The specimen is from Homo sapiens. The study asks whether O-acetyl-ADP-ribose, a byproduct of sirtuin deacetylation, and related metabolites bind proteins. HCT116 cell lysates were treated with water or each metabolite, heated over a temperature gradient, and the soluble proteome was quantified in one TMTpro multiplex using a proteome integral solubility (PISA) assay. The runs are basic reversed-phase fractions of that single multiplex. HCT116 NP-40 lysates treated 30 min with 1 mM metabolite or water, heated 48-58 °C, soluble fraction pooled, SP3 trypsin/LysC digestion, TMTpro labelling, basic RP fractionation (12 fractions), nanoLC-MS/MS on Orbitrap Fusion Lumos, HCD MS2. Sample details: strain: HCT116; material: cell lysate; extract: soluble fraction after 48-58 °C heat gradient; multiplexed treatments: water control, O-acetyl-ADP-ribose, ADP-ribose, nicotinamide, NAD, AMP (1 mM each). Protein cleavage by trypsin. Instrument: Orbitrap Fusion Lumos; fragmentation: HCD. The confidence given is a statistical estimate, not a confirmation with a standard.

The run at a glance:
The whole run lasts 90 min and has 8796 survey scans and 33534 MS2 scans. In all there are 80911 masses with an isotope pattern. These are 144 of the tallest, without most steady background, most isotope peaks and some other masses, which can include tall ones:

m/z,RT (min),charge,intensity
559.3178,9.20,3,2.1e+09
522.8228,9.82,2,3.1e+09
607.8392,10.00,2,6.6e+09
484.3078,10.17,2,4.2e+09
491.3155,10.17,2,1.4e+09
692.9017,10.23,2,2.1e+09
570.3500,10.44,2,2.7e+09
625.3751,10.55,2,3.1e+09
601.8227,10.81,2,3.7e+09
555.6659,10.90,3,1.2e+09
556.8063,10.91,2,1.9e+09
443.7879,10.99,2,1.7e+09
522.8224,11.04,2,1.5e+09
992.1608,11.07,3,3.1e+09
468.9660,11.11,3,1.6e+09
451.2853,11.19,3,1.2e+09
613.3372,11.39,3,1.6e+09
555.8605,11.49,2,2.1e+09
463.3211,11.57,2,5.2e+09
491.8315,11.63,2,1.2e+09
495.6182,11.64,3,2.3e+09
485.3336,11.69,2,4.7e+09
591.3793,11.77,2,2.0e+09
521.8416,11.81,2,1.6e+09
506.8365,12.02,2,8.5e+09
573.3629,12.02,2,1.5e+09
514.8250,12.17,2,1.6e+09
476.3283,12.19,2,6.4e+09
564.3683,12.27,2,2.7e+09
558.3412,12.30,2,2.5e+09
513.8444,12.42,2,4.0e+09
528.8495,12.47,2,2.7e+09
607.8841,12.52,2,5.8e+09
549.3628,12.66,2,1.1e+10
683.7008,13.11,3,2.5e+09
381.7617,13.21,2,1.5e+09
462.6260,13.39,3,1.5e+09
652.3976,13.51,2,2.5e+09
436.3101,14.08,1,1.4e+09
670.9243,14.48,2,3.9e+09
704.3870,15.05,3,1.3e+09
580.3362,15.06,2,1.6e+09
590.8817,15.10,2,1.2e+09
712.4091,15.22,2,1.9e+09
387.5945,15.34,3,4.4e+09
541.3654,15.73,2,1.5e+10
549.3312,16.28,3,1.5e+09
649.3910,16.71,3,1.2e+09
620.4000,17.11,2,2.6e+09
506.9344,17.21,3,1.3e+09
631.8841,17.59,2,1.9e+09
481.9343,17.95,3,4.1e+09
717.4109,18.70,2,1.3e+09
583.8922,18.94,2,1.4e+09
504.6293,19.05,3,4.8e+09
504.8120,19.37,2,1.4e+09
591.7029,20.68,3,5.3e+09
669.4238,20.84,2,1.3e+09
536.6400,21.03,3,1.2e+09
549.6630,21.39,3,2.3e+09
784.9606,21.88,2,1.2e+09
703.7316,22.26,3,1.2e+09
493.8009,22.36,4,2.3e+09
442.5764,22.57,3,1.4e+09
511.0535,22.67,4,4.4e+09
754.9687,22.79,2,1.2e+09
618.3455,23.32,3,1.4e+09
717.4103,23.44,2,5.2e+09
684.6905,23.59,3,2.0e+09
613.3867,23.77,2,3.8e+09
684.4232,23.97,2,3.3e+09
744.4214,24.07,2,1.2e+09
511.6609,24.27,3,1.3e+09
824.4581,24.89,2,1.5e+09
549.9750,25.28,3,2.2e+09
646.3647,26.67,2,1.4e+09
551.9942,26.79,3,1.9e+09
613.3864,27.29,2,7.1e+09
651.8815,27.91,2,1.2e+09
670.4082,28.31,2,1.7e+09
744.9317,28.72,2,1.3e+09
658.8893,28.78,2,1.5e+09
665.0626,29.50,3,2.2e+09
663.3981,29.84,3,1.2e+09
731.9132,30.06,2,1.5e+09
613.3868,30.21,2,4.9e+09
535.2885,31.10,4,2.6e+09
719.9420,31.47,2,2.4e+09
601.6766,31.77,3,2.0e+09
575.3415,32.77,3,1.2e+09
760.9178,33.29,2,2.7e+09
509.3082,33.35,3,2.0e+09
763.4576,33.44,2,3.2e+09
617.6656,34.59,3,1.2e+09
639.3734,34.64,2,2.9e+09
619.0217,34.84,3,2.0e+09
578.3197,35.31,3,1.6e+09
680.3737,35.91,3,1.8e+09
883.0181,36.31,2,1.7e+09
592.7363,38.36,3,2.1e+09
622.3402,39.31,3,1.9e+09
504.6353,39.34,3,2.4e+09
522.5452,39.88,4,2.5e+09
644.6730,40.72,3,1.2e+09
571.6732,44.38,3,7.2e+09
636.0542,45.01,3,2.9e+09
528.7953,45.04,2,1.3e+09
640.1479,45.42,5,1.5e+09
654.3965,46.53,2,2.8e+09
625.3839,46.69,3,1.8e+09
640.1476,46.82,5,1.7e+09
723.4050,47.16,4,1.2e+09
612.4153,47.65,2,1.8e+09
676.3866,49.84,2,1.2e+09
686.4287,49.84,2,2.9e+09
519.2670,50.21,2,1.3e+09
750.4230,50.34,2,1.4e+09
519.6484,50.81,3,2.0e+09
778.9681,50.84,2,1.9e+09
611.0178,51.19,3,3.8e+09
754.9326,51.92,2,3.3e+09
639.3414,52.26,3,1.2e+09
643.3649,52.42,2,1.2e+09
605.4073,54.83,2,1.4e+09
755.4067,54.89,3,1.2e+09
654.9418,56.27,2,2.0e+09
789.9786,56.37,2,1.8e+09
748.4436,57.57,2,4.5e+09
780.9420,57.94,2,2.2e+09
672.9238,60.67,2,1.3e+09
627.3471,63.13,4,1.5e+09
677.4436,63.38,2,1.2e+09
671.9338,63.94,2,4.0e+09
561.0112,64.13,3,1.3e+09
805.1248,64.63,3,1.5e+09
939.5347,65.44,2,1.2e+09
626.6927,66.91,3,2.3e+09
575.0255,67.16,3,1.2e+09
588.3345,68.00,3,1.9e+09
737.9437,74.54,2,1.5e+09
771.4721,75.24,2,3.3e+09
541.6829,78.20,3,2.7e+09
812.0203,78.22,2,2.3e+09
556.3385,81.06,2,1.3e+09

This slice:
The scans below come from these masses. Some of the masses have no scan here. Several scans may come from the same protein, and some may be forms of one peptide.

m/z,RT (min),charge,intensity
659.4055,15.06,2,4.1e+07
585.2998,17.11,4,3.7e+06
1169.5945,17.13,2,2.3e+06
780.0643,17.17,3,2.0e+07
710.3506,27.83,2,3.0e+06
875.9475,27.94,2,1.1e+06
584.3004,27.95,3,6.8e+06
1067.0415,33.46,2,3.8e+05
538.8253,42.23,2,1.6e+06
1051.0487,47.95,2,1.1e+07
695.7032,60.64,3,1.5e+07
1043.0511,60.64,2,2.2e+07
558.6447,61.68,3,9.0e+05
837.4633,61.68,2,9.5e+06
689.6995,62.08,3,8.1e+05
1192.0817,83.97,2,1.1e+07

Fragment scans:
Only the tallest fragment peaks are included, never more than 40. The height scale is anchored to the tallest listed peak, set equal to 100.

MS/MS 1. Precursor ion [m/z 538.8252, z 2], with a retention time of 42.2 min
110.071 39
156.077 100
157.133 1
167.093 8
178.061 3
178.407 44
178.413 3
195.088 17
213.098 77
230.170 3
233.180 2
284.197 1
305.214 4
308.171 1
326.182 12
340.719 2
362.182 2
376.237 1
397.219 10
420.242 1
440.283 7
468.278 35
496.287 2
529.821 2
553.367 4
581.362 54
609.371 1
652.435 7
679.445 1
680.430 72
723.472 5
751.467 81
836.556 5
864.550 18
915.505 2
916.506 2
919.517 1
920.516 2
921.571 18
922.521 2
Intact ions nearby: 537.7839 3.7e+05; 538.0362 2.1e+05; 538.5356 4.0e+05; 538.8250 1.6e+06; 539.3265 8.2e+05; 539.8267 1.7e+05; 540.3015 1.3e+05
Peaks accounted for: H immonium = 110.071, y1 = 156.077, y2-H2O = 195.088, y2 = 213.098, LVA internal = 284.197, whole tag = 305.214, y3-H2O = 308.171, y3 = 326.182, y4 = 397.219, a1 = 440.283, b1 = 468.278, y5 = 496.287, parent-H2O++ = 529.821, a2 = 553.367, b2 = 581.362, y6 = 609.371, a3 = 652.435, b3 = 680.430, a4 = 723.472, b4 = 751.467, a5 = 836.556, b5 = 864.550, b6 = 921.571
Candidate: [TMTpro]-YLVALGH
Assignment confidence: confident, 99%
From: PDZ and LIM domain protein 7 (PDLIM7, Q9NR12)

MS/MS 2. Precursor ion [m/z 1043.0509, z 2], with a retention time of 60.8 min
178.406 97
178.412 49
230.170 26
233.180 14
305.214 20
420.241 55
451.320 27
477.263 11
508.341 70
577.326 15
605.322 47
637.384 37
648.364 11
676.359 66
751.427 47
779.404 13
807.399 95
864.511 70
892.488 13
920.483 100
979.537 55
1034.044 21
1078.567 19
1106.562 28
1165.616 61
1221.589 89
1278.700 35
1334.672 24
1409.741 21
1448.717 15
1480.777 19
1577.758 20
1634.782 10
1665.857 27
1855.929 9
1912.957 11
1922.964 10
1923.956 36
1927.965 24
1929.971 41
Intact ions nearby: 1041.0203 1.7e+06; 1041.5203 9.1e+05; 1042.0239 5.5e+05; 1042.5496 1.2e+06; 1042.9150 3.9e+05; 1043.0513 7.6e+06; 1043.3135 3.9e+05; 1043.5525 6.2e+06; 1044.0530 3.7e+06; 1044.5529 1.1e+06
Peaks accounted for: whole tag = 305.214, b1 = 420.241, y1 = 451.320, b2 = 477.263, y2 = 508.341, a3 = 577.326, b3 = 605.322, y3 = 637.384, a4 = 648.364, b4 = 676.359, y4 = 751.427, a5 = 779.404, b5 = 807.399, y5 = 864.511, a6 = 892.488, b6 = 920.483, y6 = 979.537, parent-H2O++ = 1034.044, a7 = 1078.567, b7 = 1106.562, y7 = 1165.616, b8 = 1221.589, y8 = 1278.700, b9 = 1334.672, y9 = 1409.741, b10 = 1448.717, y10 = 1480.777, b11 = 1577.758, b12 = 1634.782, y12 = 1665.857
Candidate: [TMTpro]-DGQAMLWDLNEGK[TMTpro]
Assignment confidence: confident, 99%
From: Small ribosomal subunit protein RACK1 (RACK1, P63244)

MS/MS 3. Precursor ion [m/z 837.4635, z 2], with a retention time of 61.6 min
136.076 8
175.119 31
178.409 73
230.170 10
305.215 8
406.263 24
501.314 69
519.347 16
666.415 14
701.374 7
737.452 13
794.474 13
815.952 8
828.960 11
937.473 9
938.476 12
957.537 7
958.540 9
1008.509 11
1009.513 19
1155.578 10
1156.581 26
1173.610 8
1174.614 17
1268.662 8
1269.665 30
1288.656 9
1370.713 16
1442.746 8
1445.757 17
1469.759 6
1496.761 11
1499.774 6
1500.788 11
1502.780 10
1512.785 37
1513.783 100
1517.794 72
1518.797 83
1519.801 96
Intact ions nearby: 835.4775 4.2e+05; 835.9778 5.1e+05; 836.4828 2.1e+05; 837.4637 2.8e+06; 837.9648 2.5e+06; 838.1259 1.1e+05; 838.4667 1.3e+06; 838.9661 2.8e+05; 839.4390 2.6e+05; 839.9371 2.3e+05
Peaks accounted for: Y immonium = 136.076, y1 = 175.119, whole tag = 305.215, b1 = 406.263, y4 = 501.314, b2 = 519.347, b3 = 666.415, b4 = 737.452, b5 = 794.474, y8 = 937.473, b6 = 957.537, b6 iso1 = 958.540, y9 = 1008.509, y10 = 1155.578, b8 = 1173.610, y11 = 1268.662
Candidate: [TMTpro]-TLFAGYTDNLVR
Assignment confidence: confident, 99%
From: Small ribosomal subunit protein RACK1 (RACK1, P63244)

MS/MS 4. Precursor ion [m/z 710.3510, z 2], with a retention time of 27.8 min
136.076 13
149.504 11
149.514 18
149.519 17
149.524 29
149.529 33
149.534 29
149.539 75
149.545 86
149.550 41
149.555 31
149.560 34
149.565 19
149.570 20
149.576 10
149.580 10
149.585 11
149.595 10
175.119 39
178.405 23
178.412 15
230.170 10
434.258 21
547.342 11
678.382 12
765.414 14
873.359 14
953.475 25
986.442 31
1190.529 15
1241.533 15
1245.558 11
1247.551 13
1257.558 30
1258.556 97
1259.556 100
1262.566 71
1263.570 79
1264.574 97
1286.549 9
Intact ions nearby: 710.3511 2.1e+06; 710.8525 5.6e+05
Peaks accounted for: Y immonium = 136.076, y1 = 175.119, b1 = 434.258, b2 = 547.342, b3 = 678.382, b4 = 765.414, y7 = 873.359, b6 = 953.475, y8 = 986.442
Candidate: [TMTpro]-EIMSMGYER
Assignment confidence: confident, 99%
From: UV excision repair protein RAD23 homolog B (RAD23B, P54727) (or a close relative)

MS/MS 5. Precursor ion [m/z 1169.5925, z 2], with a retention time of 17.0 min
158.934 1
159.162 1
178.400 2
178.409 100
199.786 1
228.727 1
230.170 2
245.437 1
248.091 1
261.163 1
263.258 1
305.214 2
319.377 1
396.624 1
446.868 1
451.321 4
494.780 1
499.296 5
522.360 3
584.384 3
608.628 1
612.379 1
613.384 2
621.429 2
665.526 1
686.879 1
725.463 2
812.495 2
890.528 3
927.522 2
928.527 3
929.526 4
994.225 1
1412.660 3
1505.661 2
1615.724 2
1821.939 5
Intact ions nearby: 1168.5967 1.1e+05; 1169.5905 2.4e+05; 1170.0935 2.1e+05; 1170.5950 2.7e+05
Peaks accounted for: whole tag = 305.214, y1 = 451.321, b2 = 499.296, y2 = 522.360, a3 = 584.384, b3 = 612.379, y3 = 621.429, b4 = 725.463, b5 = 812.495, y6 = 890.528, b6 = 927.522
Candidate: [TMTpro]-GHIISDGGC[Carbamidomethyl]SC[Carbamidomethyl]PGDVAK[TMTpro]
Assignment confidence: confident, 99%
From: GMP reductase 2 (GMPR2, Q9P2T1)

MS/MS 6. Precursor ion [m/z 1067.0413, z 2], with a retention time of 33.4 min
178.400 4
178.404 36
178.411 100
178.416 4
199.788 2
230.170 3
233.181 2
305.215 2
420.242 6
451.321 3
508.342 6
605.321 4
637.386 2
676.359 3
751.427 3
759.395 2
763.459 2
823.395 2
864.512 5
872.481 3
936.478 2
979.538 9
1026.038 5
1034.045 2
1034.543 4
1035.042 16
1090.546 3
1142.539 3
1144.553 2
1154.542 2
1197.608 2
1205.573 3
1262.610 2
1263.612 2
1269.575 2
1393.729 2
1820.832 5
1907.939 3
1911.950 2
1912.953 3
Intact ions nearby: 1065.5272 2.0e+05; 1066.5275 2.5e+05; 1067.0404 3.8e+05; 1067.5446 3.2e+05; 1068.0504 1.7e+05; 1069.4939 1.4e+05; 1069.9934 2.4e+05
Compared with scan 2, the neutral mass is about 47.98 Da heavier. Recurring here: scan 2's b3, b4, y1, y2, y3, y4, y5 and y6. Moved by the same mass: that scan's b7 to 1154.542, b8 to 1269.575.
Peaks accounted for: whole tag = 305.215, b1 = 420.242, y1 = 451.321, y2 = 508.342, b3 = 605.321, y3 = 637.386, b4 = 676.359, y4 = 751.427, b5-CH4SO = 759.395, b5 = 823.395, y5 = 864.512, b6-CH4SO = 872.481, b6 = 936.478, y6 = 979.538, parent-CH4SO++ = 1035.042, b7-CH4SO = 1090.546, b7 = 1154.542, y7 = 1197.608, b8-CH4SO = 1205.573, b8 = 1269.575, y9-CH4SO = 1393.729
Candidate: [TMTpro]-DGQAM[Oxidation]LW[Dioxidation]DLNEGK[TMTpro]
Assignment confidence: fairly confident, 90%
From: Small ribosomal subunit protein RACK1 (RACK1, P63244)

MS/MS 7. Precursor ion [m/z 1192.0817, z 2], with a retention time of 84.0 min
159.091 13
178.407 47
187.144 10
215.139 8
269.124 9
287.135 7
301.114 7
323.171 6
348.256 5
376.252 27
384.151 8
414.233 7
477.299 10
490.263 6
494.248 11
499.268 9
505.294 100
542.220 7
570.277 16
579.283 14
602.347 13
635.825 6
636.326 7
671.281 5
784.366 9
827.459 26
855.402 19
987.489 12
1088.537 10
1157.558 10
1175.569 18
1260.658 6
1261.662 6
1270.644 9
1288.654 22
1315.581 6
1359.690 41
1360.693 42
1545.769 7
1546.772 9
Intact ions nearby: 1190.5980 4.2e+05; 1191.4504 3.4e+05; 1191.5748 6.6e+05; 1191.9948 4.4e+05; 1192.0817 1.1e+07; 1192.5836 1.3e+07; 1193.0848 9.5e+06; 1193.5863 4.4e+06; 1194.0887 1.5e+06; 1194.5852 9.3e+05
Peaks accounted for: W immonium = 159.091, TL-CO internal = 187.144, TL internal = 215.139, GQT-H2O internal = 269.124, GQT internal = 287.135, DGQ internal = 301.114, PPQ internal = 323.171, a1 = 348.256, b1 = 376.252, a2 = 477.299, y4-H2O = 490.263, b2 = 505.294, b3 = 602.347, PPQC[Carbamidomethyl]TS internal = 671.281, b5 = 827.459, b6 = 987.489, b7 = 1088.537, b8-H2O = 1157.558, b8 = 1175.569, a9 = 1260.658, a9 iso1 = 1261.662, b9-H2O = 1270.644, b9 = 1288.654, b10 = 1359.690, b10 iso1 = 1360.693, b11 = 1545.769, b11 iso1 = 1546.772
Candidate: [TMTpro]-AEPPQC[Carbamidomethyl]TSLAWSADGQTLF
Assignment confidence: confident, 99%
From: Small ribosomal subunit protein RACK1 (RACK1, P63244)

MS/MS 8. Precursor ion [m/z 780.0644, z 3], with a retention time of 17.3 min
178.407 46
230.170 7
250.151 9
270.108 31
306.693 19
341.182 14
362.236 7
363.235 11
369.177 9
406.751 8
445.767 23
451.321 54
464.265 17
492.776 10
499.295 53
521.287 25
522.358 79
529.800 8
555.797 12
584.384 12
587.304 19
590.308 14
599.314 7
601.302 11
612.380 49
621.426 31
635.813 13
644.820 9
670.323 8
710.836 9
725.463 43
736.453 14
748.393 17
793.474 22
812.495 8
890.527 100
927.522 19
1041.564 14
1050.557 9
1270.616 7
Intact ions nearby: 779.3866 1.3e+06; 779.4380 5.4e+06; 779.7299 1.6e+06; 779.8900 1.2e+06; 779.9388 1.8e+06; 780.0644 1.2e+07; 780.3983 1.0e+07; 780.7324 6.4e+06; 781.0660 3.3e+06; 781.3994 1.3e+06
Same neutral mass as scan 5, in a different charge state and at about the same time. The peaks in common include that scan's b3, b4, b5, b6, y1, y2, y3 and y6.
Peaks accounted for: b2++ = 250.151, PGD internal = 270.108, b3++ = 306.693, b1 = 362.236, b4++ = 363.235, PGDV internal = 369.177, b5++ = 406.751, y6++ = 445.767, y1 = 451.321, b6++ = 464.265, b7++ = 492.776, b2 = 499.295, b8++ = 521.287, y2 = 522.358, a3 = 584.384, b9++ = 601.302, b3 = 612.380, y3 = 621.426, b10-H2O++ = 635.813, b10++ = 644.820, b4 = 725.463, y4 = 736.453, y5 = 793.474, b5 = 812.495, y6 = 890.527, b6 = 927.522, b8 = 1041.564, y7 = 1050.557, b10-H2O = 1270.616
Candidate: [TMTpro]-GHIISDGGC[Carbamidomethyl]SC[Carbamidomethyl]PGDVAK[TMTpro]
Assignment confidence: confident, 99%
From: GMP reductase 2 (GMPR2, Q9P2T1)

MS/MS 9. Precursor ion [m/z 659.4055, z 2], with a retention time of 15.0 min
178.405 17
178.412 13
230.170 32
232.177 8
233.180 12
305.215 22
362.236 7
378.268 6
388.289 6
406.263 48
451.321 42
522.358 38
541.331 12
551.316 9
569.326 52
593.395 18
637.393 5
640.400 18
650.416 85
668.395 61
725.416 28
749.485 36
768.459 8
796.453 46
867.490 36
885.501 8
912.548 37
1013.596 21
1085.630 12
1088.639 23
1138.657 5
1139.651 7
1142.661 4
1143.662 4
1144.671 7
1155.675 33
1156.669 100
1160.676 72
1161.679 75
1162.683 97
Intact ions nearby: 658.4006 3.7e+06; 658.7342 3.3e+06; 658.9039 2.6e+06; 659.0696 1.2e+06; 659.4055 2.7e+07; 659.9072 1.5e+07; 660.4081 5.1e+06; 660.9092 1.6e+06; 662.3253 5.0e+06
Peaks accounted for: whole tag = 305.215, a1 = 378.268, b1 = 406.263, y1 = 451.321, y2 = 522.358, a2 = 541.331, b2-H2O = 551.316, b2 = 569.326, y3 = 593.395, a3 = 640.400, y4 = 650.416, b3 = 668.395, b4 = 725.416, y5 = 749.485, a5 = 768.459, b5 = 796.453, b6 = 867.490, y6 = 912.548
Candidate: [TMTpro]-TYVGAAK[TMTpro]
Assignment confidence: confident, 99%
From: GMP reductase 2 (GMPR2, Q9P2T1) (or a close relative)

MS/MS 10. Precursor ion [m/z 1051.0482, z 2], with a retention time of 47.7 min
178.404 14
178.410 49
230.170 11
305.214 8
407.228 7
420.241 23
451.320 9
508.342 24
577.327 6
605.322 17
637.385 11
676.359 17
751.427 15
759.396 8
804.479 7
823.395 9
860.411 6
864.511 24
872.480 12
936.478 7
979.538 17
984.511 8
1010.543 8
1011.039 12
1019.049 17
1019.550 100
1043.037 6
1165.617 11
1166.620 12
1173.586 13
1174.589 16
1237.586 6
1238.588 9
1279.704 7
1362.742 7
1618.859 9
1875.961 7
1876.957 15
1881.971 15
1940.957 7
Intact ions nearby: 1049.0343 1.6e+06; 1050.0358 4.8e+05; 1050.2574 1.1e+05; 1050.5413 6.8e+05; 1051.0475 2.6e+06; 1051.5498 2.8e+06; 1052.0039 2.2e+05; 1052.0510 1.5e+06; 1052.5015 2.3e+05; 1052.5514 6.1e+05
Compared with scan 2, this peptide measures about 15.99 Da heavier. Shared peaks include that scan's b4, y1, y2, y3, y4, y5, y6 and y7. Moved by the same mass: scan 2's b5 to 823.395, b6 to 936.478, b8 to 1237.586.
Peaks accounted for: whole tag = 305.214, b1 = 420.241, y1 = 451.320, y2 = 508.342, a3 = 577.327, b3 = 605.322, y3 = 637.385, b4 = 676.359, y4 = 751.427, b5-CH4SO = 759.396, b5 = 823.395, y5 = 864.511, b6-CH4SO = 872.480, b6 = 936.478, y6 = 979.538, parent-CH4SO++ = 1019.049, y7 = 1165.617, y7 iso1 = 1166.620, b8-CH4SO = 1173.586, b8-CH4SO iso1 = 1174.589, b8 = 1237.586, b8 iso1 = 1238.588
Candidate: [TMTpro]-DGQAM[Oxidation]LWDLNEGK[TMTpro]
Assignment confidence: confident, 99%
From: Small ribosomal subunit protein RACK1 (RACK1, P63244)

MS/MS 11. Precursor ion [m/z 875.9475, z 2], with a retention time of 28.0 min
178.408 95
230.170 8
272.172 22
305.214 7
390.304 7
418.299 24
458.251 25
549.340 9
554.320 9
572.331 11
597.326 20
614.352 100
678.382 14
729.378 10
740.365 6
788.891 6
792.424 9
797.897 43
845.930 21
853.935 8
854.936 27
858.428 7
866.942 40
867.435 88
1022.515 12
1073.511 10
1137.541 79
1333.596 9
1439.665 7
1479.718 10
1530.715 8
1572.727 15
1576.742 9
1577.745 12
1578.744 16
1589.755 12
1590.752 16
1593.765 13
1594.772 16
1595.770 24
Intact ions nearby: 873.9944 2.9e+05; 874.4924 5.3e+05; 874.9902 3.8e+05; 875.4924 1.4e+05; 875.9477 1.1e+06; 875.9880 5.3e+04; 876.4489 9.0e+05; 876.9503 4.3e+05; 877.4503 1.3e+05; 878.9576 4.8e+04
Peaks accounted for: y2 = 272.172, whole tag = 305.214, a1 = 390.304, b1 = 418.299, b2 = 549.340, y4-NH3 = 597.326, y4 = 614.352, b3 = 678.382, y5 = 729.378, b9++ = 740.365, b10++ = 788.891, b4 = 792.424, y6 = 858.428, parent-H2O++ = 866.942, parent-NH3++ = 867.435, b6 = 1022.515, y8 = 1073.511, b7 = 1137.541, y10 = 1333.596, b9 = 1479.718
Candidate: [TMTpro]-LMENTEDWRPR
Assignment confidence: confident, 99%
From: PDZ and LIM domain protein 7 (PDLIM7, Q9NR12)

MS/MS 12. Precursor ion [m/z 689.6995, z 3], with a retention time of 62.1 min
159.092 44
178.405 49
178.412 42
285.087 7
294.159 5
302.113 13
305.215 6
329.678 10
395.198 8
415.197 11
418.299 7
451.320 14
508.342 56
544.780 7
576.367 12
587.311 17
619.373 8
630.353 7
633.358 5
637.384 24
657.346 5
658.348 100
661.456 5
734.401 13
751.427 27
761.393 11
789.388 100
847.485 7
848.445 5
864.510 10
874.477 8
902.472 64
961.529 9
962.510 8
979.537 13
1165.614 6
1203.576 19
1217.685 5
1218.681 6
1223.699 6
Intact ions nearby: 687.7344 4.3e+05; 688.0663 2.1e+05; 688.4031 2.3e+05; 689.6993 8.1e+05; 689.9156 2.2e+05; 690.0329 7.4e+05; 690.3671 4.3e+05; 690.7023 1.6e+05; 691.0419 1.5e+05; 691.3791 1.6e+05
Compared with scan 2, this peptide measures about 18.01 Da lighter. The peaks in common include scan 2's y1, y2, y3, y4, y5, y6 and y7. Moved by the same mass: scan 2's b3 to 587.311, b4 to 658.348, b5 to 789.388, b6 to 902.472, b8 to 1203.576.
Peaks accounted for: W immonium = 159.092, WD internal = 302.113, whole tag = 305.215, LWD internal = 415.197, y1 = 451.320, y2 = 508.342, b3 = 587.311, y3-H2O = 619.373, a4 = 630.353, y3 = 637.384, b4 = 658.348, y4-NH3 = 734.401, y4 = 751.427, a5 = 761.393, b5 = 789.388, y5-NH3 = 847.485, y5 = 864.510, a6 = 874.477, b6 = 902.472, y6-H2O = 961.529, y6-NH3 = 962.510, y6 = 979.537, y7 = 1165.614, b8 = 1203.576
Candidate: [TMTpro]-D[Dehydrated]GQAMLWDLNEGK[TMTpro]
Assignment confidence: fairly confident, 85%
From: Small ribosomal subunit protein RACK1 (RACK1, P63244)

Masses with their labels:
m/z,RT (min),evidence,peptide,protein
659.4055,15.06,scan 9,[TMTpro]-TYVGAAK[TMTpro],GMPR2 (or a close relative)
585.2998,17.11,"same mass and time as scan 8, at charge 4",[TMTpro]-GHIISDGGC[Carbamidomethyl]SC[Carbamidomethyl]PGDVAK[TMTpro],GMPR2
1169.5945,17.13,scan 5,[TMTpro]-GHIISDGGC[Carbamidomethyl]SC[Carbamidomethyl]PGDVAK[TMTpro],GMPR2
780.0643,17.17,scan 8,[TMTpro]-GHIISDGGC[Carbamidomethyl]SC[Carbamidomethyl]PGDVAK[TMTpro],GMPR2
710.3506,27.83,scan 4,[TMTpro]-EIMSMGYER,RAD23B (or a close relative)
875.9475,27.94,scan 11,[TMTpro]-LMENTEDWRPR,PDLIM7
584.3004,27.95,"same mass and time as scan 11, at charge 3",[TMTpro]-LMENTEDWRPR,PDLIM7
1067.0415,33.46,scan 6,[TMTpro]-DGQAM[Oxidation]LW[Dioxidation]DLNEGK[TMTpro],RACK1
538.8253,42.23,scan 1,[TMTpro]-YLVALGH,PDLIM7
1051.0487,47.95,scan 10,[TMTpro]-DGQAM[Oxidation]LWDLNEGK[TMTpro],RACK1
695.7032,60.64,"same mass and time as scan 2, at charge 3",[TMTpro]-DGQAMLWDLNEGK[TMTpro],RACK1
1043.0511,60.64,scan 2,[TMTpro]-DGQAMLWDLNEGK[TMTpro],RACK1
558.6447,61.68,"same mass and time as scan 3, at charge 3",[TMTpro]-TLFAGYTDNLVR,RACK1
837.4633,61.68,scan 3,[TMTpro]-TLFAGYTDNLVR,RACK1
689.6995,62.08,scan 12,[TMTpro]-D[Dehydrated]GQAMLWDLNEGK[TMTpro],RACK1
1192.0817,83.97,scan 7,[TMTpro]-AEPPQC[Carbamidomethyl]TSLAWSADGQTLF,RACK1

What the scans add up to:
- Scans 1 and 11: 2 peptides of PDZ and LIM domain protein 7 (PDLIM7, Q9NR12). These scans cover residues 148-158 and 293-299 of its 457 residues.
- Scans 2, 3, 6, 7, 10 and 12: 3 peptides of Small ribosomal subunit protein RACK1 (RACK1, P63244). These scans cover residues 213-225 and 281-308 of its 317 residues.
- Scans 5, 8 and 9: 2 peptides of GMP reductase 2 (GMPR2, Q9P2T1). These scans cover residues 214-230 and 317-323 of its 348 residues. 1 of the peptides could also come from a close relative.